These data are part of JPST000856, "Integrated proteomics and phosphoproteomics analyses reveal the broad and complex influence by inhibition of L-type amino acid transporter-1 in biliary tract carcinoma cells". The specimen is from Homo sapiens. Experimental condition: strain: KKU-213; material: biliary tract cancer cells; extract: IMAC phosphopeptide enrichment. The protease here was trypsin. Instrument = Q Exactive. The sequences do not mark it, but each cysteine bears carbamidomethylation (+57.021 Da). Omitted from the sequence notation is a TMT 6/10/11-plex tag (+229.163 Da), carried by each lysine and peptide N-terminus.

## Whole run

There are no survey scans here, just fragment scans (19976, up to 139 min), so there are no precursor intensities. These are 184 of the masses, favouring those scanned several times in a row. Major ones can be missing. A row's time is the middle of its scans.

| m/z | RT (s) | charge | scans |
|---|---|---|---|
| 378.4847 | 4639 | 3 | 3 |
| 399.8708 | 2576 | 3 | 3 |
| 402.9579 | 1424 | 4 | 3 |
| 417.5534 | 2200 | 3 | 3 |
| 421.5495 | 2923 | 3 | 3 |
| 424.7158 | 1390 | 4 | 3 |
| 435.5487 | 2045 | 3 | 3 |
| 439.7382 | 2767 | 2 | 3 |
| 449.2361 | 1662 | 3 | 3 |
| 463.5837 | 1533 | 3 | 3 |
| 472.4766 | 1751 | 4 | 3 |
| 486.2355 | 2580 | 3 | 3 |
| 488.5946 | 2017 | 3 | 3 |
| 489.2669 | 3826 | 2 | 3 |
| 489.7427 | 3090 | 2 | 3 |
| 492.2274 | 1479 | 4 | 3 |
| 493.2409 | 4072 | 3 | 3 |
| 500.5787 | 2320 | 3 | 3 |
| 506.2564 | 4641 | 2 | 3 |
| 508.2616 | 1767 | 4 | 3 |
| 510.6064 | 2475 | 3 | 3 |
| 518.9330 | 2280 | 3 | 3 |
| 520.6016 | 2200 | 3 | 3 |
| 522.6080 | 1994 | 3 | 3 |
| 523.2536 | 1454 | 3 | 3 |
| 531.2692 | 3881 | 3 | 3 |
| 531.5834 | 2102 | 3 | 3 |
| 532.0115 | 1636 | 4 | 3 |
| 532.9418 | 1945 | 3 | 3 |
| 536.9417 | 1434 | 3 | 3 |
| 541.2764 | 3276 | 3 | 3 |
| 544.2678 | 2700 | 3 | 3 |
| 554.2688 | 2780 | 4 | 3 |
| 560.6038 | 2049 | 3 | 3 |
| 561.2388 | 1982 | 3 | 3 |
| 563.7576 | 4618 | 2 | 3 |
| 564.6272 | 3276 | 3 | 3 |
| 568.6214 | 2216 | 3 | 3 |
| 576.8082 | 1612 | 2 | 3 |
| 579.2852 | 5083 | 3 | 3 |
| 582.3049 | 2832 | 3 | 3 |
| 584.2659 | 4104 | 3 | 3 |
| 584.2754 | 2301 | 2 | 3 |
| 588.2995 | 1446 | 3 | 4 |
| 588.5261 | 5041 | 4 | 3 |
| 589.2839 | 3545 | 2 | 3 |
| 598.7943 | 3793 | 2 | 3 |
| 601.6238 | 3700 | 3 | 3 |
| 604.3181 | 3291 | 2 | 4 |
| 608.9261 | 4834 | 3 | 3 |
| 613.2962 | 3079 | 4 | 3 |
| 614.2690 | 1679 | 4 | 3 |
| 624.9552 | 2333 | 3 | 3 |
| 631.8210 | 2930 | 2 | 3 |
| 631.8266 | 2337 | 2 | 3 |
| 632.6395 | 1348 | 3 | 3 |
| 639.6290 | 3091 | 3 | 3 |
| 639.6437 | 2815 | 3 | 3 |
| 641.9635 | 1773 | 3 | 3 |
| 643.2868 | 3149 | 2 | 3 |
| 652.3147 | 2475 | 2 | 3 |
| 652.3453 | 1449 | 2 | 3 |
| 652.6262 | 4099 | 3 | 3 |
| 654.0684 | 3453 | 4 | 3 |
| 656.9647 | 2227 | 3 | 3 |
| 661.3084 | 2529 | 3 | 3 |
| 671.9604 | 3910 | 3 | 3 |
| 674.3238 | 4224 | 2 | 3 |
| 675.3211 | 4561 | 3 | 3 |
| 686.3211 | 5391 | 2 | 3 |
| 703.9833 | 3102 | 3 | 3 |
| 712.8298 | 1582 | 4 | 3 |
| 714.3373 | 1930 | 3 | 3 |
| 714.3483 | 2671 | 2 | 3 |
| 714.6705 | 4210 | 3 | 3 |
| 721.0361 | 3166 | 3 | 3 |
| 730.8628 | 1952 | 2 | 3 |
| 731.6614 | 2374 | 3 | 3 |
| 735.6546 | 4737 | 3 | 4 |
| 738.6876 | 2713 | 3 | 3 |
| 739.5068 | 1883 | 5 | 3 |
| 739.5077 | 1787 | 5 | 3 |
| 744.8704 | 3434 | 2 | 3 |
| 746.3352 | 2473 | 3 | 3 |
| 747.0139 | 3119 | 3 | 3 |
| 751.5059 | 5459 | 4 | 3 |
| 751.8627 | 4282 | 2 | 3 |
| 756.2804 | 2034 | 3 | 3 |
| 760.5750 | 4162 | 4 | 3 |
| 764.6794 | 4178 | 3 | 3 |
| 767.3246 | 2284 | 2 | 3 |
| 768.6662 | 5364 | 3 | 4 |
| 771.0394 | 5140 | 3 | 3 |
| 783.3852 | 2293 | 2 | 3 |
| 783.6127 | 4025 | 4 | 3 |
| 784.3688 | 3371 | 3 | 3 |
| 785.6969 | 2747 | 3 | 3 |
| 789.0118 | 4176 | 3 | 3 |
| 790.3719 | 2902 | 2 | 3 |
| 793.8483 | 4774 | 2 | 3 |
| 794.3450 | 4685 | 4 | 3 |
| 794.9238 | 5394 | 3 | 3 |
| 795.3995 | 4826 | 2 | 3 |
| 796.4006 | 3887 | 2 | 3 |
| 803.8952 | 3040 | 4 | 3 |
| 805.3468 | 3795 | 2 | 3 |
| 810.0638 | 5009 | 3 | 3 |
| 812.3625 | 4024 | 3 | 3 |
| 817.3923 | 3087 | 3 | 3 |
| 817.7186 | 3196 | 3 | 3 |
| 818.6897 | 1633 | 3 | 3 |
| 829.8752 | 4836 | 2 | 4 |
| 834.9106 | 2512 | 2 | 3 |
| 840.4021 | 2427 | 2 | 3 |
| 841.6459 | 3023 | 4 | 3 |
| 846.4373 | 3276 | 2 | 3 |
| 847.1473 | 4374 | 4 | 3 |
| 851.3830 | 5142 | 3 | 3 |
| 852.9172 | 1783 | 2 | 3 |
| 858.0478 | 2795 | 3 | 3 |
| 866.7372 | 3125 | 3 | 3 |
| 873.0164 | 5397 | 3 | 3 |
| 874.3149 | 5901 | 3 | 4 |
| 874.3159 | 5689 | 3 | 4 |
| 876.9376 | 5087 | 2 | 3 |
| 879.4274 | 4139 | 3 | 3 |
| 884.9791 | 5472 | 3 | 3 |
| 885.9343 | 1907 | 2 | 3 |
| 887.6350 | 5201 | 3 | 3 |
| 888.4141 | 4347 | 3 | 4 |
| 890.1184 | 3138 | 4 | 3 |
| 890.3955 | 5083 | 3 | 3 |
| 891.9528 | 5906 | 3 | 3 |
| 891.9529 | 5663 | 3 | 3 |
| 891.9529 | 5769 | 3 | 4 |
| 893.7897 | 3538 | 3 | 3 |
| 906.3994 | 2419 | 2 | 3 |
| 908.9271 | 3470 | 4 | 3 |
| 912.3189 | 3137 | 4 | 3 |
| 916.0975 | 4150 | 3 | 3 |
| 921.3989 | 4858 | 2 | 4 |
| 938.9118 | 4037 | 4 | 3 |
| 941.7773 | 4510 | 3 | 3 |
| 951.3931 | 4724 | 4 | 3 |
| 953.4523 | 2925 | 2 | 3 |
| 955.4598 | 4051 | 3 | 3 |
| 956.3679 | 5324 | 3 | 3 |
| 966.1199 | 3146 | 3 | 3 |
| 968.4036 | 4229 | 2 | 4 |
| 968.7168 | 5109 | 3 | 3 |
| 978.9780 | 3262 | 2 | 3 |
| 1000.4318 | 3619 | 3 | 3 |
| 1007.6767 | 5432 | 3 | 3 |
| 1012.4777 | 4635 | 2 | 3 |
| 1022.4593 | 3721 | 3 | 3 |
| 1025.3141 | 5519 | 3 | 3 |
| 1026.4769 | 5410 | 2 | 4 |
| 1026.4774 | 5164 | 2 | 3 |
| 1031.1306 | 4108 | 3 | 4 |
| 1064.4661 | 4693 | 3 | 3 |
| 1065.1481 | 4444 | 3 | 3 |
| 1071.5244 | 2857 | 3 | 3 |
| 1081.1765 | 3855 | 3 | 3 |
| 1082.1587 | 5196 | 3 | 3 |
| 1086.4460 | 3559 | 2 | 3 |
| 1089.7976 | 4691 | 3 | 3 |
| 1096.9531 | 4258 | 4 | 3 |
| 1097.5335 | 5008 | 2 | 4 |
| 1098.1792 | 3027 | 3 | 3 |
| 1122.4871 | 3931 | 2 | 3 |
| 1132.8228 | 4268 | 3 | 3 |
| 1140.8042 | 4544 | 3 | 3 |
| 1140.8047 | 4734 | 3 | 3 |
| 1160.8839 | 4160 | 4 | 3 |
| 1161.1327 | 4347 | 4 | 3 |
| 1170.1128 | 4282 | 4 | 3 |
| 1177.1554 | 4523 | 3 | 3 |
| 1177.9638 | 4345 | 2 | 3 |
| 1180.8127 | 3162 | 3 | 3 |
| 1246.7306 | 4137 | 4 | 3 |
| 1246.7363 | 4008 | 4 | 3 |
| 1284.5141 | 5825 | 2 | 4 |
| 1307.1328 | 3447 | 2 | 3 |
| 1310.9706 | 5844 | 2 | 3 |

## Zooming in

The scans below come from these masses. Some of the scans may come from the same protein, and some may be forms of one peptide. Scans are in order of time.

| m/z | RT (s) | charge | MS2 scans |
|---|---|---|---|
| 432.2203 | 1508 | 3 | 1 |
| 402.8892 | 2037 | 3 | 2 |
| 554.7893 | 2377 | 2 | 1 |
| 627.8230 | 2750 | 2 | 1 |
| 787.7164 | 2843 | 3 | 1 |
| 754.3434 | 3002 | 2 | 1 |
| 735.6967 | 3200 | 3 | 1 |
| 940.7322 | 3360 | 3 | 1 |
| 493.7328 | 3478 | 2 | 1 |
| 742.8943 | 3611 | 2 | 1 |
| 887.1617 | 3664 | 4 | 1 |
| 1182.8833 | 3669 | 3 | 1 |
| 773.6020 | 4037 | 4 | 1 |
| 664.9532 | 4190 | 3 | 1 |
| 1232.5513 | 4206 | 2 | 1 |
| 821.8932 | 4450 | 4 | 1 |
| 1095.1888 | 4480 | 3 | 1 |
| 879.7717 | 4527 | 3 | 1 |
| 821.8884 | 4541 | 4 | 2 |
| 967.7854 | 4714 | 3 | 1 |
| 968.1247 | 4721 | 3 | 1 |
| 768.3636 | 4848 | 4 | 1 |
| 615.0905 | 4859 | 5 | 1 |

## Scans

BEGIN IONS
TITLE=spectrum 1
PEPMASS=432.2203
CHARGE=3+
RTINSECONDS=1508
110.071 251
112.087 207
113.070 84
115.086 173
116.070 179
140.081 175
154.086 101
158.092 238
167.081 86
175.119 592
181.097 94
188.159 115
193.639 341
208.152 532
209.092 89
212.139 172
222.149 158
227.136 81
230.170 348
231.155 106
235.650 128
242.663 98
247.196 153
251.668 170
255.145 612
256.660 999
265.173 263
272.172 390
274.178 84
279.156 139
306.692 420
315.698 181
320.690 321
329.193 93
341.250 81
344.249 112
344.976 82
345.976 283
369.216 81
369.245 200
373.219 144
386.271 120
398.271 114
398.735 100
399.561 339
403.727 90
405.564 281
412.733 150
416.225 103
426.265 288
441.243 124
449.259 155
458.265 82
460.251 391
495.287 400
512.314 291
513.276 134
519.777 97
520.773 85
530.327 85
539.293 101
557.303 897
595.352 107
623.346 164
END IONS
Rank 1: RGS(+79.97)QPSTPR
Confidence: confident
Lower-ranked matches: none in contention
Source protein: RNA-binding E3 ubiquitin-protein ligase MEX3C (MEX3C, Q5U5Q3)
Ions assigned: 175.119 is y1 +R; 272.172 is y2 +P; 373.219 is y3 +T; 460.251 is y4 +S; 557.303 is y5 +P; 279.156 is y5(2+); 386.271 is b1 +R; 193.639 is b1(2+); 222.149 is b2(2+) +G; 158.092 is y1-NH3; 255.145 is y2-NH3; 539.293 is y5-H2O; 426.265 is b2-NH3; 512.314 is b3-H3PO4; 256.660 is b3-H3PO4(2+); 320.690 is b4-H3PO4(2+); 369.216 is b5-H3PO4(2+); 412.733 is b6-H3PO4(2+); 399.561 is prec-H3PO4(3+); 112.087 is Imm-R-NH3; 230.170 is intact tag

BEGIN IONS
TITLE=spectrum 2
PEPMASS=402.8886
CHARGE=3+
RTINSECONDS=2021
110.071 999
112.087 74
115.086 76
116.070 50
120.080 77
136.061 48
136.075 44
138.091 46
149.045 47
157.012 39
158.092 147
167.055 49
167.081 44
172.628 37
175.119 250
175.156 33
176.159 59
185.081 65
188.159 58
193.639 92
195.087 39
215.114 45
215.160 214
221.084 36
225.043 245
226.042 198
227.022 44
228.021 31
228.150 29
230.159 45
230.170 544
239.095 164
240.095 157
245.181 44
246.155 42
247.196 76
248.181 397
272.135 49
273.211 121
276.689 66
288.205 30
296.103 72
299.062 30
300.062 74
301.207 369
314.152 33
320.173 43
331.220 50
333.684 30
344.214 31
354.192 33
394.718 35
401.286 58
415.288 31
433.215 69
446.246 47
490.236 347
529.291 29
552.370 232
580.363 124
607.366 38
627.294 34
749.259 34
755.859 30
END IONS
Rank 1: unknown

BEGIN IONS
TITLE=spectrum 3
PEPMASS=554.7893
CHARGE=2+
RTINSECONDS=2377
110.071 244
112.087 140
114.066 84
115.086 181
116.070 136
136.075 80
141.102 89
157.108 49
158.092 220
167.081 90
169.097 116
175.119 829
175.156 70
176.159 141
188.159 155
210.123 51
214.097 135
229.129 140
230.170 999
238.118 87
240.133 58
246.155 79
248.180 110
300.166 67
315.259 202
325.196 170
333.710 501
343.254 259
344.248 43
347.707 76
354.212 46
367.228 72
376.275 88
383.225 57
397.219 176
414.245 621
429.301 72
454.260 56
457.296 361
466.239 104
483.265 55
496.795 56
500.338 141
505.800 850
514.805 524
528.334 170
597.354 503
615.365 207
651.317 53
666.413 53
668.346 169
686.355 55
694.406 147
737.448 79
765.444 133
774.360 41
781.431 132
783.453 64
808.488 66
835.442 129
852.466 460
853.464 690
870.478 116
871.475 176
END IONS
Rank 1: LNAS(+79.97)PAAR
Confidence: confident
Lower-ranked matches: none in contention
Source protein: Transcription factor 20 (TCF20, Q9UGU0)
Ions assigned: 175.119 is y1 +R; 246.155 is y2 +A; 414.245 is y4 +PA; 343.254 is b1 +L; 457.296 is b2 +N; 528.334 is b3 +A; 157.108 is y1-H2O; 158.092 is y1-NH3; 229.129 is y2-NH3; 300.166 is y3-NH3; 397.219 is y4-NH3; 483.265 is y5-H3PO4; 668.346 is y7-H3PO4; 597.354 is b4-H3PO4; 694.406 is b5-H3PO4; 765.444 is b6-H3PO4; 315.259 is a1; 429.301 is a2; 500.338 is a3; 505.800 is prec-H3PO4(2+); 141.102 is int PA-CO; 169.097 is int PA; 240.133 is int PAA; 112.087 is Imm-R-NH3; 230.170 is intact tag

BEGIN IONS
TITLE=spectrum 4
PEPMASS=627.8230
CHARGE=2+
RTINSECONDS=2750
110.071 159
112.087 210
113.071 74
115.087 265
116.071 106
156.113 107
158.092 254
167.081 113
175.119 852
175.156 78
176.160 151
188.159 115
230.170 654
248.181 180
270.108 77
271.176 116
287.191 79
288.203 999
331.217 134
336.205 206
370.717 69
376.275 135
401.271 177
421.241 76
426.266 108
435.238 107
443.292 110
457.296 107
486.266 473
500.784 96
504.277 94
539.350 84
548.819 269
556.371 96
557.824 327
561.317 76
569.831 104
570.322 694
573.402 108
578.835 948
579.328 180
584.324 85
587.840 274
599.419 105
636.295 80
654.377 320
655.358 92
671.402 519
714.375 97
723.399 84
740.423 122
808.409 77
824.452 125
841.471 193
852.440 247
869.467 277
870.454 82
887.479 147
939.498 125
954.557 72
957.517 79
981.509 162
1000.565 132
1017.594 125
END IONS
Rank 1: GRLDS(+79.97)ELR
Confidence: confident
Lower-ranked matches: none in contention
Source protein: Keratin, type II cytoskeletal 5 (KRT5, P13647) (or a close relative), a common contaminant
Ions assigned: 175.119 is y1 +R; 288.203 is y2 +L; 287.191 is b1 +G; 443.292 is b2 +R; 556.371 is b3 +L; 671.402 is b4 +D; 336.205 is b4(2+); 158.092 is y1-NH3; 271.176 is y2-NH3; 486.266 is y4-H3PO4; 714.375 is y6-H3PO4; 426.266 is b2-NH3; 539.350 is b3-NH3; 654.377 is b4-NH3; 740.423 is b5-H3PO4; 370.717 is b5-H3PO4(2+); 869.467 is b6-H3PO4; 435.238 is b6-H3PO4(2+); 578.835 is prec-H3PO4(2+); 112.087 is Imm-R-NH3; 230.170 is intact tag

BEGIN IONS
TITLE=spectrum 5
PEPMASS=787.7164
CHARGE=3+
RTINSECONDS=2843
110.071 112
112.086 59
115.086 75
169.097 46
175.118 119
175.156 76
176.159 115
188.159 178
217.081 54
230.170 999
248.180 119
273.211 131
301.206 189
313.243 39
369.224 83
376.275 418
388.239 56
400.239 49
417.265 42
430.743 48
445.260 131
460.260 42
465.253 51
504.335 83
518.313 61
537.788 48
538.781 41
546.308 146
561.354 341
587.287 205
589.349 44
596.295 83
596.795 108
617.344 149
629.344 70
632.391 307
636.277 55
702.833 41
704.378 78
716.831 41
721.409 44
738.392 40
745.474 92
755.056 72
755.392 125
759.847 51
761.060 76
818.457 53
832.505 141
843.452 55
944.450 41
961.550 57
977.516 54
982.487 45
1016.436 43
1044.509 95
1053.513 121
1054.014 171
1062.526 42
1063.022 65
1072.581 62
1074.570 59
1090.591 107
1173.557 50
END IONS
Rank 1: ASGTASRS(+79.97)EDEESLAGQK
Confidence: confident
Lower-ranked matches: none in contention
Source protein: Microspherule protein 1 (MCRS1, Q96EZ8)
Ions assigned: 376.275 is y1 +K; 504.335 is y2 +Q; 561.354 is y3 +G; 632.391 is y4 +A; 745.474 is y5 +L; 832.505 is y6 +S; 961.550 is y7 +E; 1090.591 is y8 +E; 301.206 is b1 +A; 388.239 is b2 +S; 445.260 is b3 +G; 546.308 is b4 +T; 617.344 is b5 +A; 704.378 is b6 +S; 430.743 is b7(2+) +R; 636.277 is b10(2+) +S(+79.97)ED; 1072.581 is y8-H2O; 843.452 is b7-NH3; 465.253 is b8-H3PO4(2+); 1173.557 is b10-H3PO4; 587.287 is b10-H3PO4(2+); 759.847 is b13-H3PO4(2+); 944.450 is b17-H3PO4(2+); 273.211 is a1; 417.265 is a3; 518.313 is a4; 589.349 is a5; 755.056 is prec-H3PO4(3+); 217.081 is int ES; 112.086 is Imm-R-NH3; 230.170 is intact tag; 755.392 is prec-H3PO4(3+) iso1

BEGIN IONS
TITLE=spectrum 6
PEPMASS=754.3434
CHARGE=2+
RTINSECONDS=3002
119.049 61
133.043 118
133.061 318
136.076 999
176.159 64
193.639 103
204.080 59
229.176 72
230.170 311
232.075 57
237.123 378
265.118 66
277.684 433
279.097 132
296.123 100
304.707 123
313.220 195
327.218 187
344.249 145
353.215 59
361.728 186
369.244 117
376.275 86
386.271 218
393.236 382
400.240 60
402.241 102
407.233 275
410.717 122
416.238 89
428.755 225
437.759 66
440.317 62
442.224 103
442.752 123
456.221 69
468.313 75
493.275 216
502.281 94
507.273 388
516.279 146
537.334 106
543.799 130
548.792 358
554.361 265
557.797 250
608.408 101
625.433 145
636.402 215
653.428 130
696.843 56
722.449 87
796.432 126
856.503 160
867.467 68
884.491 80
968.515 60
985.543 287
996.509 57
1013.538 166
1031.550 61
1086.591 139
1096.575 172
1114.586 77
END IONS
Rank 1: RVS(+79.97)VCAETYN
Confidence: confident
Lower-ranked matches: none in contention
Source protein: cAMP-dependent protein kinase type II-alpha regulatory subunit (PRKAR2A, P13861)
Ions assigned: 133.061 is y1 +N; 296.123 is y2 +Y; 386.271 is b1 +R; 456.221 is b5(2+); 279.097 is y2-NH3; 468.313 is b2-NH3; 554.361 is b3-H3PO4; 653.428 is b4-H3PO4; 407.233 is b5-H3PO4(2+); 884.491 is b6-H3PO4; 442.752 is b6-H3PO4(2+); 1013.538 is b7-H3PO4; 507.273 is b7-H3PO4(2+); 1114.586 is b8-H3PO4; 557.797 is b8-H3PO4(2+); 133.043 is Imm-C(cam); 136.076 is Imm-Y; 230.170 is intact tag

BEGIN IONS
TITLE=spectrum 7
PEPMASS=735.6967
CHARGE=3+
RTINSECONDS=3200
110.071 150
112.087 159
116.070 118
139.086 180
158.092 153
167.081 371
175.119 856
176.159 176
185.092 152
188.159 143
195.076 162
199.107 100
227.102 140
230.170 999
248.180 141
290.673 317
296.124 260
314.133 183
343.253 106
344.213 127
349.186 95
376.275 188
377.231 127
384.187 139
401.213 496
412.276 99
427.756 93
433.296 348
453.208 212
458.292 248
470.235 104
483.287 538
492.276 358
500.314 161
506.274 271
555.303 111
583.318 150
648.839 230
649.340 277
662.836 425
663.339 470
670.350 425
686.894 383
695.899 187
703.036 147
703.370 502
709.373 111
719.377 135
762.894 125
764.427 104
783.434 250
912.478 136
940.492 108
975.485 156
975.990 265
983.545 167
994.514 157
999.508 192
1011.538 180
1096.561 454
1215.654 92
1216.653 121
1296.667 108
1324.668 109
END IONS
Rank 1: NRPPSTEPSEISLS(+79.97)PER
Confidence: confident
Lower-ranked matches: none in contention
Source protein: Nuclear receptor coactivator 6 (NCOA6, Q14686)
Ions assigned: 175.119 is y1 +R; 401.213 is y3 +PE; 344.213 is b1 +N; 500.314 is b2 +R; 1011.538 is b7; 506.274 is b7(2+); 1324.668 is b10 +PSE; 662.836 is b10(2+); 719.377 is b11(2+) +I; 762.894 is b12(2+) +S; 158.092 is y1-NH3; 384.187 is y3-NH3; 470.235 is y4-H3PO4; 583.318 is y5-H3PO4; 670.350 is y6-H3PO4; 783.434 is y7-H3PO4; 912.478 is y8-H3PO4; 999.508 is y9-H3PO4; 1096.561 is y10-H3PO4; 483.287 is b2-NH3; 290.673 is b3-NH3(2+); 764.427 is b5-NH3; 994.514 is b7-NH3; 983.545 is a7; 1296.667 is a10; 703.036 is prec-H3PO4(3+); 167.081 is int PS-H2O; 185.092 is int PS; 199.107 is int EP-CO; 227.102 is int EP; 296.124 is int EPS-H2O; 314.133 is int EPS; 112.087 is Imm-R-NH3; 230.170 is intact tag; 663.339 is b10(2+) iso1

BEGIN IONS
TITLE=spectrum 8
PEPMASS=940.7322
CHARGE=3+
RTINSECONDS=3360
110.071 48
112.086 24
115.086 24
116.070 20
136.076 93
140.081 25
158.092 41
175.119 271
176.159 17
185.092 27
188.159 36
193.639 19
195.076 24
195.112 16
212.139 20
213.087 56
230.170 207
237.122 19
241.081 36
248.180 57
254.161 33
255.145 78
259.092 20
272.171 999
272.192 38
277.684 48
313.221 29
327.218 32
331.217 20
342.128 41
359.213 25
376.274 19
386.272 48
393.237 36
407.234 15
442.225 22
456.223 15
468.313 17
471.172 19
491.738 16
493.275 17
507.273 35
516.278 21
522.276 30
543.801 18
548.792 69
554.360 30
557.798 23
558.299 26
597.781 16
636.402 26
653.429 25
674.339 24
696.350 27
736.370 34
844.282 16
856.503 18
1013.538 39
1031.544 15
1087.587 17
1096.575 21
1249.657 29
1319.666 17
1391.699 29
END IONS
Rank 1: RVS(+79.97)VCAETYNPDEEEEDTDPR
Confidence: confident
Lower-ranked matches: none in contention
Source protein: cAMP-dependent protein kinase type II-alpha regulatory subunit (PRKAR2A, P13861)
Ions assigned: 175.119 is y1 +R; 272.171 is y2 +P; 386.272 is b1 +R; 193.639 is b1(2+); 456.223 is b5(2+); 491.738 is b6(2+) +A; 158.092 is y1-NH3; 254.161 is y2-H2O; 255.145 is y2-NH3; 468.313 is b2-NH3; 554.360 is b3-H3PO4; 277.684 is b3-H3PO4(2+); 653.429 is b4-H3PO4; 327.218 is b4-H3PO4(2+); 407.234 is b5-H3PO4(2+); 1013.538 is b7-H3PO4; 507.273 is b7-H3PO4(2+); 557.798 is b8-H3PO4(2+); 597.781 is b8-H2O(2+); 1391.699 is b10-H3PO4; 696.350 is b10-H3PO4(2+); 185.092 is int PD-CO; 213.087 is int PD; 241.081 is int EE-H2O; 259.092 is int EE; 342.128 is int PDE; 471.172 is int PDEE; 112.086 is Imm-R-NH3; 136.076 is Imm-Y; 230.170 is intact tag; 558.299 is b8-H3PO4(2+) iso1

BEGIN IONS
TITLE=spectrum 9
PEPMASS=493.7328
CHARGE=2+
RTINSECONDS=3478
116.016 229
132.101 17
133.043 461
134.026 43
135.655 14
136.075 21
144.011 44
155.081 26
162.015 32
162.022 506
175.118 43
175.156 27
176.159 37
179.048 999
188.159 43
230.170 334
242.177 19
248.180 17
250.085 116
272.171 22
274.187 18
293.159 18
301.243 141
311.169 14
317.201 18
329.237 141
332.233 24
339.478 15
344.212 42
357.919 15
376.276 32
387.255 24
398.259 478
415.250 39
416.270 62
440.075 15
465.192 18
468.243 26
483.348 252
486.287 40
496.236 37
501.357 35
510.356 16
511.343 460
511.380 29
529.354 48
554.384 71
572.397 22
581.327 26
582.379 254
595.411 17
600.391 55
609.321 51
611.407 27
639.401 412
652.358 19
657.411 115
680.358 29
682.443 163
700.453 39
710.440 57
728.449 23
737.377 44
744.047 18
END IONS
Rank 1: VS(+79.97)LAGAC
Confidence: confident
Lower-ranked matches: none in contention
Source protein: Keratin, type II cytoskeletal 5 (KRT5, P13647) (or a close relative), a common contaminant
Ions assigned: 179.048 is y1 +C; 250.085 is y2 +A; 329.237 is b1 +V; 496.236 is b2 +S(+79.97); 609.321 is b3 +L; 680.358 is b4 +A; 737.377 is b5 +G; 398.259 is b2-H3PO4; 511.343 is b3-H3PO4; 582.379 is b4-H3PO4; 639.401 is b5-H3PO4; 710.440 is b6-H3PO4; 301.243 is a1; 468.243 is a2; 581.327 is a3; 652.358 is a4; 133.043 is Imm-C(cam); 230.170 is intact tag

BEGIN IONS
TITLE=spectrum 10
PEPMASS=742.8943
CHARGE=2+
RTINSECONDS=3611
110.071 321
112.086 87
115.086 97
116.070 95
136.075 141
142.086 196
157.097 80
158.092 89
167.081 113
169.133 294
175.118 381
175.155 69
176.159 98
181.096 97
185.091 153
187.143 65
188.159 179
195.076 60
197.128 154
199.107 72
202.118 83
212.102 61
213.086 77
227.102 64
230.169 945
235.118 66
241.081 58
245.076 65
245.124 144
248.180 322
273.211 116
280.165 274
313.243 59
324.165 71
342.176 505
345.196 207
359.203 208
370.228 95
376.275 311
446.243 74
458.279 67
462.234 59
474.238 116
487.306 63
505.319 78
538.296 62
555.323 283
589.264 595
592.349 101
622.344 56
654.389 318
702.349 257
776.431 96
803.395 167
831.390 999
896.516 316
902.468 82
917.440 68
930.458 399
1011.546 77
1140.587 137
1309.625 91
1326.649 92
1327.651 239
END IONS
Rank 1: DEDLEVPVPSR
Confidence: confident
Lower-ranked matches: none in contention
Source protein: cAMP-dependent protein kinase type II-alpha regulatory subunit (PRKAR2A, P13861)
Ions assigned: 175.118 is y1 +R; 359.203 is y3 +PS; 555.323 is y5 +PV; 654.389 is y6 +V; 896.516 is y8 +LE; 1011.546 is y9 +D; 1140.587 is y10 +E; 345.196 is b1 +D; 474.238 is b2 +E; 589.264 is b3 +D; 702.349 is b4 +L; 831.390 is b5 +E; 930.458 is b6 +V; 158.092 is y1-NH3; 245.124 is y2-NH3; 342.176 is y3-NH3; 538.296 is y5-NH3; 446.243 is a2; 803.395 is a5; 902.468 is a6; 157.097 is int PS-CO; 167.081 is int PS-H2O; 169.133 is int VP-CO; 185.091 is int PS; 197.128 is int VP; 245.076 is int ED; 112.086 is Imm-R-NH3; 230.169 is intact tag

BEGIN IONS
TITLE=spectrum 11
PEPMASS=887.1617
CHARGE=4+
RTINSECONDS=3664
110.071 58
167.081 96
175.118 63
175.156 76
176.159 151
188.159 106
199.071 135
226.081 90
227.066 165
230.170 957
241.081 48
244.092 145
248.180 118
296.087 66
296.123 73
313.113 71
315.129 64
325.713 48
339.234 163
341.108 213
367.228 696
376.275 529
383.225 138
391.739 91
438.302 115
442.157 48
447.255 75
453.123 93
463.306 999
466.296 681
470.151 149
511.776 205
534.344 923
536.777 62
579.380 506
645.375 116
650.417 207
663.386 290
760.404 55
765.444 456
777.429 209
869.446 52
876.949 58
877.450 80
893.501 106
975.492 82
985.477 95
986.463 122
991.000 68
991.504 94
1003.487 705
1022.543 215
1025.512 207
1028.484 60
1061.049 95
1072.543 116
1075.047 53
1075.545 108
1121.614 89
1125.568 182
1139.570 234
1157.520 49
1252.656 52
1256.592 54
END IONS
Rank 1: HVIADQEVMETNRVES(+79.97)VEPS(+79.97)ENEASK
Confidence: confident
Lower-ranked matches: none in contention
Source protein: Pinin (PNN, Q9H307)
Ions assigned: 376.275 is y1 +K; 463.306 is y2 +S; 534.344 is y3 +A; 663.386 is y4 +E; 777.429 is y5 +N; 367.228 is b1 +H; 466.296 is b2 +V; 579.380 is b3 +I; 650.417 is b4 +A; 325.713 is b4(2+); 765.444 is b5 +D; 383.225 is b5(2+); 893.501 is b6 +Q; 447.255 is b6(2+); 1022.543 is b7 +E; 511.776 is b7(2+); 1121.614 is b8 +V; 1252.656 is b9 +M; 876.949 is b13(2+); 991.000 is b15(2+) +VE; 645.375 is y4-H2O; 760.404 is y5-NH3; 975.492 is y7-H3PO4; 1072.543 is y8-H3PO4; 536.777 is y8-H3PO4(2+); 1025.512 is b16-H3PO4(2+); 1075.047 is b17-H3PO4(2+); 1139.570 is b18-H3PO4(2+); 339.234 is a1; 438.302 is a2; 244.092 is int DQ; 315.129 is int ADQ; 110.071 is Imm-H; 230.170 is intact tag; 877.450 is b13(2+) iso1; 991.504 is b15(2+) iso1; 1075.545 is b17-H3PO4(2+) iso1

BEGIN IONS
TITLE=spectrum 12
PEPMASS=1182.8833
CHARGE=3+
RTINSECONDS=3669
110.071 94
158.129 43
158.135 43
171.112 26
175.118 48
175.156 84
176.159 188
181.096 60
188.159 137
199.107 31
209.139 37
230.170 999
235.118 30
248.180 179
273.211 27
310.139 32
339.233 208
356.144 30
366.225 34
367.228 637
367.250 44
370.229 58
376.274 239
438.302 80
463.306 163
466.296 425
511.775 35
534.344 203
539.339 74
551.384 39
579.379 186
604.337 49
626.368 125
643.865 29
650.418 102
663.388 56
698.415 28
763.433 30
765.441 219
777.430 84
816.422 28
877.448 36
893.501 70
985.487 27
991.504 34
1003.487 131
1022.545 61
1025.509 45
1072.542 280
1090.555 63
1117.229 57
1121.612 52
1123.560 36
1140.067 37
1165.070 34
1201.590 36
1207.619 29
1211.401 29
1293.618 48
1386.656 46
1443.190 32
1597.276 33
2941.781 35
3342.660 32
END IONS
Rank 1: HVIADQEVMETNRVES(+79.97)VEPS(+79.97)ENEASK isolated at M+1
Confidence: leaning
Lower-ranked matches: HVIADQEVMET(+79.97)NRVESVEPS(+79.97)ENEASK isolated at M+1 - doubtful
Source protein: Pinin (PNN, Q9H307)
Ions assigned (best match): 376.274 is y1 +K; 463.306 is y2 +S; 534.344 is y3 +A; 663.388 is y4 +E; 777.430 is y5 +N; 367.228 is b1 +H; 466.296 is b2 +V; 579.379 is b3 +I; 650.418 is b4 +A; 765.441 is b5 +D; 893.501 is b6 +Q; 1022.545 is b7 +E; 511.775 is b7(2+); 1121.612 is b8 +V; 1072.542 is y8-H3PO4; 1201.590 is y9-H3PO4; 1025.509 is b16-H3PO4(2+); 339.233 is a1; 438.302 is a2; 551.384 is a3; 110.071 is Imm-H; 230.170 is intact tag

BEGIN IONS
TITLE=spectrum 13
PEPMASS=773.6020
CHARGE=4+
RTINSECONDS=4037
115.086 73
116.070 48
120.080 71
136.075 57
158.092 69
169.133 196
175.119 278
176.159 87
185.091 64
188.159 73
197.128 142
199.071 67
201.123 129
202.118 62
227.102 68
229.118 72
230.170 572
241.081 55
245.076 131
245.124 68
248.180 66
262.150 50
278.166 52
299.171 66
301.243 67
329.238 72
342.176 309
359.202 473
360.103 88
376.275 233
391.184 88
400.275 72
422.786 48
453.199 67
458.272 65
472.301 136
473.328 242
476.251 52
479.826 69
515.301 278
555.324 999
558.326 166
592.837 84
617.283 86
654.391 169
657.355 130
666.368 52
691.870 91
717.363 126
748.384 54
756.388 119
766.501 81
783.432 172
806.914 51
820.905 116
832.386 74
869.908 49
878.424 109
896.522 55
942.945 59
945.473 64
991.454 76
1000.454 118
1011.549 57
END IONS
Relative to scan 10, the neutral mass is about 1606.60 Da heavier. Shared peaks include that scan's y1, y3, y5, y6, y8 and y9.
Rank 1: VADAKGDS(+79.97)ES(+79.97)EEDEDLEVPVPSR
Confidence: confident
Lower-ranked matches: none in contention
Source protein: cAMP-dependent protein kinase type II-alpha regulatory subunit (PRKAR2A, P13861)
Ions assigned: 175.119 is y1 +R; 262.150 is y2 +S; 359.202 is y3 +P; 458.272 is y4 +V; 555.324 is y5 +P; 278.166 is y5(2+); 654.391 is y6 +V; 783.432 is y7 +E; 896.522 is y8 +L; 1011.549 is y9 +D; 329.238 is b1 +V; 400.275 is b2 +A; 515.301 is b3 +D; 472.301 is b5(2+) +AK; 558.326 is b7(2+) +GD; 158.092 is y1-NH3; 245.124 is y2-NH3; 342.176 is y3-NH3; 592.837 is b8-H3PO4(2+); 657.355 is b9-H3PO4(2+); 301.243 is a1; 169.133 is int VP-CO; 185.091 is int PS; 197.128 is int VP; 201.123 is int DL-CO; 229.118 is int DL; 245.076 is int ED; 360.103 is int DED; 230.170 is intact tag

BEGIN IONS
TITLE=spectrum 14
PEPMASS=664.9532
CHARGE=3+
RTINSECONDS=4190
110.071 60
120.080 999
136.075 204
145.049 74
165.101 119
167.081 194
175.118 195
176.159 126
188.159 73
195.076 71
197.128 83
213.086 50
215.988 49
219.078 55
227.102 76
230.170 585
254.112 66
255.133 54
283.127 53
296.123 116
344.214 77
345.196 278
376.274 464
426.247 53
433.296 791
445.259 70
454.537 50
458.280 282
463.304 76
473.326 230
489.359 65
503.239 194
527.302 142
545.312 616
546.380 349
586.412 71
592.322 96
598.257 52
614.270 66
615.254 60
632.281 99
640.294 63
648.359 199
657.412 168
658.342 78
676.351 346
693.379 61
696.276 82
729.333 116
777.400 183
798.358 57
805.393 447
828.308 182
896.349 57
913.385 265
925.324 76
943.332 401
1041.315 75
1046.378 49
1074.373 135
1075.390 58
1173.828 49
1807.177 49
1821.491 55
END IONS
Rank 1: DISMEIDS(+79.97)PENM(+15.99)MR
Confidence: tentative
Lower-ranked matches: DISMEIDS(+79.97)PENMM(+15.99)R - doubtful
Source protein: Coiled-coil domain-containing protein 6 (CCDC6, Q16204)
Ions assigned (best match): 175.118 is y1 +R; 227.102 is y3(2+) +M(+15.99)M; 696.276 is y5 +EN; 345.196 is b1 +D; 458.280 is b2 +I; 545.312 is b3 +S; 676.351 is b4 +M; 805.393 is b5 +E; 503.239 is y4-CH4SO; 729.333 is y6-CH4SO; 527.302 is b3-H2O; 658.342 is b4-H2O; 648.359 is a4; 777.400 is a5; 632.281 is prec-H3PO4(3+); 230.170 is intact tag

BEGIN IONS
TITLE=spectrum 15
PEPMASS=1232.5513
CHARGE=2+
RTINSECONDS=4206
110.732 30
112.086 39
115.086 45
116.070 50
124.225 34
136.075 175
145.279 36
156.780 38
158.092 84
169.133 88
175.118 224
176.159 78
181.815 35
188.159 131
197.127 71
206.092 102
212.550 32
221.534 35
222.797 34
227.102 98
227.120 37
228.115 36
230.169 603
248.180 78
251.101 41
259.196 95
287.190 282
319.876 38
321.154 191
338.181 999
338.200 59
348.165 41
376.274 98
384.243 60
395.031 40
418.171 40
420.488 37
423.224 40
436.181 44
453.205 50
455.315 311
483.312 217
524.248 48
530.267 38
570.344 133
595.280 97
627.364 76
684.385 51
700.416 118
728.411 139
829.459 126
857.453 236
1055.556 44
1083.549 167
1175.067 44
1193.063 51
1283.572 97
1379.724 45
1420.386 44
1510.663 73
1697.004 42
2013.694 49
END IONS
Rank 1: GPVSGTEPEPVYS(+79.97)MEAADYR
Confidence: confident
Lower-ranked matches: none in contention
Source protein: Src substrate cortactin (CTTN, Q14247)
Ions assigned: 175.118 is y1 +R; 338.181 is y2 +Y; 453.205 is y3 +D; 524.248 is y4 +A; 595.280 is y5 +A; 287.190 is b1 +G; 384.243 is b2 +P; 483.312 is b3 +V; 570.344 is b4 +S; 627.364 is b5 +G; 728.411 is b6 +T; 857.453 is b7 +E; 1083.549 is b9 +PE; 158.092 is y1-NH3; 321.154 is y2-NH3; 436.181 is y3-NH3; 1283.572 is y11-H3PO4; 259.196 is a1; 455.315 is a3; 700.416 is a6; 829.459 is a7; 1055.556 is a9; 169.133 is int PV-CO; 197.127 is int PV; 227.102 is int EP; 423.224 is int PEPV; 112.086 is Imm-R-NH3; 136.075 is Imm-Y; 230.169 is intact tag

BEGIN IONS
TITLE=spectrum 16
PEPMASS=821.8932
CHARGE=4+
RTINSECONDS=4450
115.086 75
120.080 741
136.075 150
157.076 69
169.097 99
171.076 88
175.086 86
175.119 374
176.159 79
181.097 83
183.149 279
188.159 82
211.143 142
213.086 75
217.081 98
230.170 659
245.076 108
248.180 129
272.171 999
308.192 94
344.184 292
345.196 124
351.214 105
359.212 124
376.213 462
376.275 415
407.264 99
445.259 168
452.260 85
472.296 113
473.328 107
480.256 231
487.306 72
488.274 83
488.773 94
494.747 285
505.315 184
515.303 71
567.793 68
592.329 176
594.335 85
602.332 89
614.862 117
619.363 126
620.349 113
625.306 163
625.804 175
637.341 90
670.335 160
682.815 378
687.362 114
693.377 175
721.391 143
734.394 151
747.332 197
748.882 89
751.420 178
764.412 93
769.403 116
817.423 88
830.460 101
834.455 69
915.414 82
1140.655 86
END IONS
Rank 1: GREDVSNFDDEFTSEAPILT(+79.97)PPREPR isolated at M+1
Confidence: fairly confident
Lower-ranked matches: none in contention
Source protein: Serine/threonine-protein kinase N2 (PKN2, Q16513)
Ions assigned: 175.119 is y1 +R; 272.171 is y2 +P; 751.420 is y6; 376.213 is y6(2+); 687.362 is b4; 344.184 is b4(2+); 567.793 is b8(2+); 625.306 is b9(2+) +D; 682.815 is b10(2+) +D; 747.332 is b11(2+) +E; 637.341 is y5-NH3; 734.394 is y6-NH3; 834.455 is y7-H3PO4; 915.414 is y7-NH3; 614.862 is y11-H3PO4(2+); 670.335 is b4-NH3; 769.403 is b5-NH3; 169.097 is int AP; 183.149 is int PI-CO; 211.143 is int PI; 217.081 is int SE; 245.076 is int ED; 351.214 is int PPR; 480.256 is int PPRE; 120.080 is Imm-F; 230.170 is intact tag; 625.804 is b9(2+) iso1

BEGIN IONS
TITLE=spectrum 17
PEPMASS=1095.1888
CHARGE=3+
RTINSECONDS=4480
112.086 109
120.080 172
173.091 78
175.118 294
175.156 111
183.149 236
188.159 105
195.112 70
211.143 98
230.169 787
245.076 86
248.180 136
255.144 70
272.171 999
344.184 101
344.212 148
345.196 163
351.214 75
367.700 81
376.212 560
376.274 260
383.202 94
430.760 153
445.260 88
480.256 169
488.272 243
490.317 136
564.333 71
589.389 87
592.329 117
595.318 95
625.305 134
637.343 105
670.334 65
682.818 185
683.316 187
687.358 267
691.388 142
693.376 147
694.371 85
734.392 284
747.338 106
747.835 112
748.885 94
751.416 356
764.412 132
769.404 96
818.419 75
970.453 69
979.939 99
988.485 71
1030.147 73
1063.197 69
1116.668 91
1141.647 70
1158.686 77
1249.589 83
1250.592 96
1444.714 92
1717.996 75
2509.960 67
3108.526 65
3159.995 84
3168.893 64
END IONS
Rank 1: GREDVSNFDDEFTSEAPILT(+79.97)PPREPR
Confidence: fairly confident
Lower-ranked matches: none in contention
Source protein: Serine/threonine-protein kinase N2 (PKN2, Q16513)
Ions assigned: 175.118 is y1 +R; 272.171 is y2 +P; 751.416 is y6; 376.212 is y6(2+); 687.358 is b4; 344.184 is b4(2+); 1249.589 is b9; 625.305 is b9(2+); 682.818 is b10(2+) +D; 747.338 is b11(2+) +E; 255.144 is y2-NH3; 383.202 is y3-H2O; 637.343 is y5-NH3; 734.392 is y6-NH3; 367.700 is y6-NH3(2+); 670.334 is b4-NH3; 769.404 is b5-NH3; 183.149 is int PI-CO; 195.112 is int PP; 211.143 is int PI; 245.076 is int ED; 351.214 is int PPR; 480.256 is int PPRE; 112.086 is Imm-R-NH3; 120.080 is Imm-F; 230.169 is intact tag; 683.316 is b10(2+) iso1; 747.835 is b11(2+) iso1; 1250.592 is b9 iso1

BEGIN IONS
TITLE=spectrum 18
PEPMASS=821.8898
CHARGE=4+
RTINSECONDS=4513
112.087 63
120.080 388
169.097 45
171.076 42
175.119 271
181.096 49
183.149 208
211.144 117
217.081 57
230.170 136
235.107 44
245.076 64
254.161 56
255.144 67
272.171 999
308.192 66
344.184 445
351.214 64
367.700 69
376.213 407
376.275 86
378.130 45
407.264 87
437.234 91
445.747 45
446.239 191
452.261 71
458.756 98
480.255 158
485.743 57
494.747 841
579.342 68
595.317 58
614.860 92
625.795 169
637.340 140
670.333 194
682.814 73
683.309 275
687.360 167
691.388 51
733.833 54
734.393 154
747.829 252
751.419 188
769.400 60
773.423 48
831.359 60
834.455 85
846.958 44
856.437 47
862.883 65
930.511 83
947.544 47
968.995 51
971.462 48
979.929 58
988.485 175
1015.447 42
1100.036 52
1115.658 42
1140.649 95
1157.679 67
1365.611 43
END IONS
Compared with scan 17, the neutral mass is about 0.99 Da heavier. Recurring here: scan 17's b4, b4(2+), y1, y2, y6 and y6(2+). Moved by the same mass, divided by the ion's charge: that scan's b9(2+) to 625.795, b10(2+) to 683.309, b11(2+) to 747.829.
Rank 1: GREDVSN(+0.98)FDDEFT(+79.97)SEAPILTPPREPR
Confidence: fairly confident
Lower-ranked matches: none in contention
Source protein: Serine/threonine-protein kinase N2 (PKN2, Q16513)
Ions assigned: 175.119 is y1 +R; 272.171 is y2 +P; 751.419 is y6; 376.213 is y6(2+); 687.360 is b4; 344.184 is b4(2+); 437.234 is b6(2+) +VS; 988.485 is b7 +N(+0.98); 494.747 is b7(2+); 625.795 is b9(2+) +FD; 1365.611 is b10 +D; 683.309 is b10(2+); 747.829 is b11(2+) +E; 254.161 is y2-H2O; 255.144 is y2-NH3; 637.340 is y5-NH3; 734.393 is y6-NH3; 367.700 is y6-NH3(2+); 834.455 is y7-H2O; 947.544 is y8-H2O; 1157.679 is y10-H2O; 579.342 is y10-H2O(2+); 614.860 is y11-H2O(2+); 773.423 is y14-H3PO4(2+); 846.958 is y15-H3PO4(2+); 968.995 is y17-H3PO4(2+); 1100.036 is y19-H3PO4(2+); 670.333 is b4-NH3; 769.400 is b5-NH3; 856.437 is b6-NH3; 971.462 is b7-NH3; 485.743 is b7-H2O(2+); 862.883 is b13-H3PO4(2+); 169.097 is int AP; 183.149 is int PI-CO; 211.144 is int PI; 217.081 is int SE; 245.076 is int ED; 351.214 is int PPR; 378.130 is int N(+0.98)FD; 452.261 is int TPPR; 480.255 is int PPRE; 112.087 is Imm-R-NH3; 120.080 is Imm-F; 230.170 is intact tag

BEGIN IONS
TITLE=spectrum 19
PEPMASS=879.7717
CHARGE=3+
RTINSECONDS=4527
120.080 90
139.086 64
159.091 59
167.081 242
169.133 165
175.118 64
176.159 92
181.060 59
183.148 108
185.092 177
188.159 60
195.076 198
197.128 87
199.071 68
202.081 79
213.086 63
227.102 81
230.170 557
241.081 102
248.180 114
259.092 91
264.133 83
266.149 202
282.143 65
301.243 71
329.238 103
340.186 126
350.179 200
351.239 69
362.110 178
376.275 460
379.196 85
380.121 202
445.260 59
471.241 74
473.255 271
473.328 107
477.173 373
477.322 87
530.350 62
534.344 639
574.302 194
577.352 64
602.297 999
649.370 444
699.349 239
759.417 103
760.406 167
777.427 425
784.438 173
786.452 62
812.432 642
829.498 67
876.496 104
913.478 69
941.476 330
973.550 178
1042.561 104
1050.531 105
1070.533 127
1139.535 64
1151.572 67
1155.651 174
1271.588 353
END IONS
Rank 1: GGEEPIEESNILS(+79.97)PVQDGTK
Confidence: confident
Lower-ranked matches: none in contention
Source protein: Inositol 1,4,5-trisphosphate-gated calcium channel ITPR2 (ITPR2, Q14571)
Ions assigned: 376.275 is y1 +K; 477.322 is y2 +T; 534.344 is y3 +G; 649.370 is y4 +D; 777.427 is y5 +Q; 876.496 is y6 +V; 973.550 is y7 +P; 473.255 is b3 +GGE; 602.297 is b4 +E; 699.349 is b5 +P; 812.432 is b6 +I; 941.476 is b7 +E; 1271.588 is b10 +ESN; 759.417 is y5-H2O; 760.406 is y5-NH3; 1042.561 is y8-H3PO4; 1155.651 is y9-H3PO4; 1139.535 is b9-H2O; 445.260 is a3; 574.302 is a4; 784.438 is a6; 913.478 is a7; 169.133 is int PV-CO; 197.128 is int PV; 202.081 is int SN; 227.102 is int EP; 241.081 is int EE-H2O; 259.092 is int EE; 340.186 is int EPI; 230.170 is intact tag

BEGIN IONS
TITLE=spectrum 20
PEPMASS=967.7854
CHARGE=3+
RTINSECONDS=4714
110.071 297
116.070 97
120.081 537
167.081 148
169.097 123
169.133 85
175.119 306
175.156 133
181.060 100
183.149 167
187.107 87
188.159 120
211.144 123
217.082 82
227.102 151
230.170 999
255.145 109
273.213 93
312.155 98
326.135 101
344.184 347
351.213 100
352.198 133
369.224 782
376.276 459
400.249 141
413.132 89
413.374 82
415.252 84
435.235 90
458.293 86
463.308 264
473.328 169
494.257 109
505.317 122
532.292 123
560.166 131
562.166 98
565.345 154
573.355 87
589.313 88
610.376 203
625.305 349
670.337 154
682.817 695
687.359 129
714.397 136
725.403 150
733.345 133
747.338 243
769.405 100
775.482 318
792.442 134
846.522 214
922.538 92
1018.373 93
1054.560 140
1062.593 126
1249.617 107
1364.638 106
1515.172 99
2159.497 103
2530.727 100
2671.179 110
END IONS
Against scan 17, this peptide measures about 382.21 Da lighter. Shared peaks include that scan's b4, b4(2+), b9(2+), b10(2+), b11(2+) and y1.
Rank 1: GREDVSNFDDEFTSEAPILT(+79.97)PPR
Confidence: confident
Lower-ranked matches: none in contention
Source protein: Serine/threonine-protein kinase N2 (PKN2, Q16513)
Ions assigned: 175.119 is y1 +R; 369.224 is y3 +PP; 687.359 is b4; 344.184 is b4(2+); 494.257 is b7(2+) +VSN; 625.305 is b9(2+) +FD; 1364.638 is b10 +D; 682.817 is b10(2+); 747.338 is b11(2+) +E; 255.145 is y2-NH3; 351.213 is y3-H2O; 352.198 is y3-NH3; 565.345 is y5-H3PO4; 775.482 is y7-H3PO4; 846.522 is y8-H3PO4; 1062.593 is y10-H3PO4; 670.337 is b4-NH3; 769.405 is b5-NH3; 169.097 is int AP; 183.149 is int PI-CO; 187.107 is int VS; 211.144 is int PI; 217.082 is int SE; 120.081 is Imm-F; 230.170 is intact tag

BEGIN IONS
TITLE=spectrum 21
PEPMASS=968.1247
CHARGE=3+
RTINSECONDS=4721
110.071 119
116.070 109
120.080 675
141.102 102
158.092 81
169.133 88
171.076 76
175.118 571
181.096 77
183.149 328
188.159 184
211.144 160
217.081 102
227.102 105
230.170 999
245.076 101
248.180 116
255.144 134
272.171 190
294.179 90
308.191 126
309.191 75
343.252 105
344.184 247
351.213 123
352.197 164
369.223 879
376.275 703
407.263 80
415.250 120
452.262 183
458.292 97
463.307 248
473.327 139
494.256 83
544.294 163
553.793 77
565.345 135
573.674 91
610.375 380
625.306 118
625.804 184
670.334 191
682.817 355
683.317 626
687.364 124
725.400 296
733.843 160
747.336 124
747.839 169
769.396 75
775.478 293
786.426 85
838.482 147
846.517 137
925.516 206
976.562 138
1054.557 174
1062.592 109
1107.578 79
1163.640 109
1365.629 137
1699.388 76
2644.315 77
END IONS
Rank 1: GREDVSNFDDEFTSEAPILT(+79.97)PPR isolated at M+1
Confidence: confident
Lower-ranked matches: none in contention
Source protein: Serine/threonine-protein kinase N2 (PKN2, Q16513)
Ions assigned: 175.118 is y1 +R; 272.171 is y2 +P; 369.223 is y3 +P; 687.364 is b4; 344.184 is b4(2+); 786.426 is b5 +V; 494.256 is b7(2+) +SN; 625.306 is b9(2+) +FD; 682.817 is b10(2+) +D; 747.336 is b11(2+) +E; 158.092 is y1-NH3; 255.144 is y2-NH3; 351.213 is y3-H2O; 352.197 is y3-NH3; 452.262 is y4-H3PO4; 565.345 is y5-H3PO4; 775.478 is y7-H3PO4; 846.517 is y8-H3PO4; 1062.592 is y10-H3PO4; 1163.640 is y11-H3PO4; 670.334 is b4-NH3; 769.396 is b5-NH3; 120.080 is Imm-F; 230.170 is intact tag; 625.804 is b9(2+) iso1; 683.317 is b10(2+) iso1; 747.839 is b11(2+) iso1

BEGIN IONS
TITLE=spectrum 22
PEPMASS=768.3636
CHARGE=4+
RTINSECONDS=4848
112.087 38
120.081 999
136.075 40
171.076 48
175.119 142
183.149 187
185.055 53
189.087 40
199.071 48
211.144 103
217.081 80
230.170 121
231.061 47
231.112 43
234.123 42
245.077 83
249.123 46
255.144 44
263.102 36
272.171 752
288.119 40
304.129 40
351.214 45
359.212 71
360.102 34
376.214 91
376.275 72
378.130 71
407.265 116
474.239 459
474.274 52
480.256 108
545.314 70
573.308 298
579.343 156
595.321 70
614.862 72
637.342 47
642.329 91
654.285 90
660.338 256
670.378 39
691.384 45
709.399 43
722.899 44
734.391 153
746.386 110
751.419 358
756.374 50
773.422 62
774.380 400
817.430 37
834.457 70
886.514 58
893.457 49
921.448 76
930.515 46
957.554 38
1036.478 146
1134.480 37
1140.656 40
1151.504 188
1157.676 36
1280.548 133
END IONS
Compared with scan 17, the neutral mass is about 213.12 Da lighter. Shared peaks include scan 17's y1, y2, y6 and y6(2+). Moved by the same mass: that scan's b4 to 474.239 (b2 here), b9 to 1036.478 (b7 here).
Rank 1: EDVSNFDDEFTSEAPILT(+79.97)PPREPR
Confidence: confident
Lower-ranked matches: none in contention
Source protein: Serine/threonine-protein kinase N2 (PKN2, Q16513)
Ions assigned: 175.119 is y1 +R; 272.171 is y2 +P; 751.419 is y6; 376.214 is y6(2+); 359.212 is b1 +E; 474.239 is b2 +D; 573.308 is b3 +V; 660.338 is b4 +S; 774.380 is b5 +N; 921.448 is b6 +F; 1036.478 is b7 +D; 1151.504 is b8 +D; 1280.548 is b9 +E; 255.144 is y2-NH3; 637.342 is y5-NH3; 734.391 is y6-NH3; 834.457 is y7-H3PO4; 474.274 is y8-H3PO4(2+); 1157.676 is y10-H3PO4; 579.343 is y10-H3PO4(2+); 614.862 is y11-H3PO4(2+); 722.899 is y13-H3PO4(2+); 773.422 is y14-H3PO4(2+); 642.329 is b4-H2O; 756.374 is b5-H2O; 1134.480 is b8-NH3; 545.314 is a3; 746.386 is a5; 893.457 is a6; 171.076 is int TS-H2O; 183.149 is int PI-CO; 189.087 is int TS; 199.071 is int SE-H2O; 211.144 is int PI; 217.081 is int SE; 231.061 is int DD; 231.112 is int FT-H2O; 245.077 is int DE; 249.123 is int FT; 263.102 is int FD; 288.119 is int SEA; 351.214 is int PPR; 360.102 is int DDE; 378.130 is int FDD; 480.256 is int PPRE; 112.087 is Imm-R-NH3; 120.081 is Imm-F; 230.170 is intact tag

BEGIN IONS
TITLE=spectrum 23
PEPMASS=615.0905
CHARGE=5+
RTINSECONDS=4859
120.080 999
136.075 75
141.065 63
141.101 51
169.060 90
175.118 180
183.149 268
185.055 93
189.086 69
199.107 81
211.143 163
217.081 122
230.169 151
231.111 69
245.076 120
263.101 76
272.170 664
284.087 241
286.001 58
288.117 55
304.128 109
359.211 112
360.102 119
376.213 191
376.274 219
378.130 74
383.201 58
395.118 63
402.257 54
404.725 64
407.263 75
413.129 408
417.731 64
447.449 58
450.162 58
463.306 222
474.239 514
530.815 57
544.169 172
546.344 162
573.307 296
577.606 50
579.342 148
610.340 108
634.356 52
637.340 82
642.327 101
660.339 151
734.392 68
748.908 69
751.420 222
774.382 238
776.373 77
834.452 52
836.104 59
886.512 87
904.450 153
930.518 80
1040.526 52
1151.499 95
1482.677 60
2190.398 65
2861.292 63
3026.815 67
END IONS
Rank 1: EDVSNFDDEFTSEAPILT(+79.97)PPREPR isolated at M+1
Confidence: confident
Lower-ranked matches: none in contention
Source protein: Serine/threonine-protein kinase N2 (PKN2, Q16513)
Ions assigned: 175.118 is y1 +R; 272.170 is y2 +P; 751.420 is y6; 376.213 is y6(2+); 359.211 is b1 +E; 474.239 is b2 +D; 573.307 is b3 +V; 660.339 is b4 +S; 774.382 is b5 +N; 1151.499 is b8 +FDD; 383.201 is y3-H2O; 637.340 is y5-NH3; 734.392 is y6-NH3; 834.452 is y7-H3PO4; 417.731 is y7-H3PO4(2+); 530.815 is y9-H3PO4(2+); 579.342 is y10-H3PO4(2+); 642.327 is b4-H2O; 183.149 is int PI-CO; 189.086 is int TS; 211.143 is int PI; 217.081 is int SE; 245.076 is int DE; 263.101 is int FD; 288.117 is int SEA; 360.102 is int DDE; 378.130 is int FDD; 120.080 is Imm-F; 230.169 is intact tag

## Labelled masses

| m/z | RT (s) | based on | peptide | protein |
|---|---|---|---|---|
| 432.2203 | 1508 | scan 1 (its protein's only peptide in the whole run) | RGS(+79.97)QPSTPR | MEX3C (rests on one peptide) |
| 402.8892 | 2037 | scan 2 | unknown | - |
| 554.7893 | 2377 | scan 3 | LNAS(+79.97)PAAR | TCF20 |
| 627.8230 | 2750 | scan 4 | GRLDS(+79.97)ELR | KRT5 (or a close relative), a contaminant |
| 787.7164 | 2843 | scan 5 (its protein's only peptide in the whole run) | ASGTASRS(+79.97)EDEESLAGQK | MCRS1 (rests on one peptide) |
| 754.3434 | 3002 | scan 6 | RVS(+79.97)VCAETYN | PRKAR2A |
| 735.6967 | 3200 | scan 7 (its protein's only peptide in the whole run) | NRPPSTEPSEISLS(+79.97)PER | NCOA6 (rests on one peptide) |
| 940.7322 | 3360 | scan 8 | RVS(+79.97)VCAETYNPDEEEEDTDPR | PRKAR2A |
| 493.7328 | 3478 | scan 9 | VS(+79.97)LAGAC | KRT5 (or a close relative), a contaminant |
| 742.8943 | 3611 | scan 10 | DEDLEVPVPSR | PRKAR2A |
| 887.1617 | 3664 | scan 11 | HVIADQEVMETNRVES(+79.97)VEPS(+79.97)ENEASK | PNN |
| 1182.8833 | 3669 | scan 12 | HVIADQEVMETNRVES(+79.97)VEPS(+79.97)ENEASK isolated at M+1 (site uncertain) | PNN |
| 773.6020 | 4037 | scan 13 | VADAKGDS(+79.97)ES(+79.97)EEDEDLEVPVPSR | PRKAR2A |
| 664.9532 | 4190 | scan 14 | DISMEIDS(+79.97)PENM(+15.99)MR (site uncertain) | CCDC6 |
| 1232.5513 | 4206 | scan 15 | GPVSGTEPEPVYS(+79.97)MEAADYR | CTTN |
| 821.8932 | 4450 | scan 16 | GREDVSNFDDEFTSEAPILT(+79.97)PPREPR isolated at M+1 | PKN2 |
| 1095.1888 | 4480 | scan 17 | GREDVSNFDDEFTSEAPILT(+79.97)PPREPR | PKN2 |
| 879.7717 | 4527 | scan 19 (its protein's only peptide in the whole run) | GGEEPIEESNILS(+79.97)PVQDGTK | ITPR2 (rests on one peptide) |
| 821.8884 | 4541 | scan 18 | GREDVSN(+0.98)FDDEFT(+79.97)SEAPILTPPREPR | PKN2 |
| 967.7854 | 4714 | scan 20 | GREDVSNFDDEFTSEAPILT(+79.97)PPR | PKN2 |
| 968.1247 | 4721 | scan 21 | GREDVSNFDDEFTSEAPILT(+79.97)PPR isolated at M+1 | PKN2 |
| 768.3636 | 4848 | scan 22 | EDVSNFDDEFTSEAPILT(+79.97)PPREPR | PKN2 |
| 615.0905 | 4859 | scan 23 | EDVSNFDDEFTSEAPILT(+79.97)PPREPR isolated at M+1 | PKN2 |

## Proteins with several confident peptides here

- Scans 4 and 9: 2 peptides of Keratin, type II cytoskeletal 5 (KRT5, P13647), a common contaminant. These scans cover residues 49-55 and 238-245 of its 590 residues. 1 of the peptides could also come from a close relative.
- Scans 6, 8, 10 and 13: 4 peptides of cAMP-dependent protein kinase type II-alpha regulatory subunit (PRKAR2A, P13861). These scans cover residues 71-93 and 97-117 of its 404 residues.
- Scans 16, 17, 18, 20, 21, 22 and 23: 3 peptides of Serine/threonine-protein kinase N2 (PKN2, Q16513). These scans cover residues 939-964 of its 984 residues.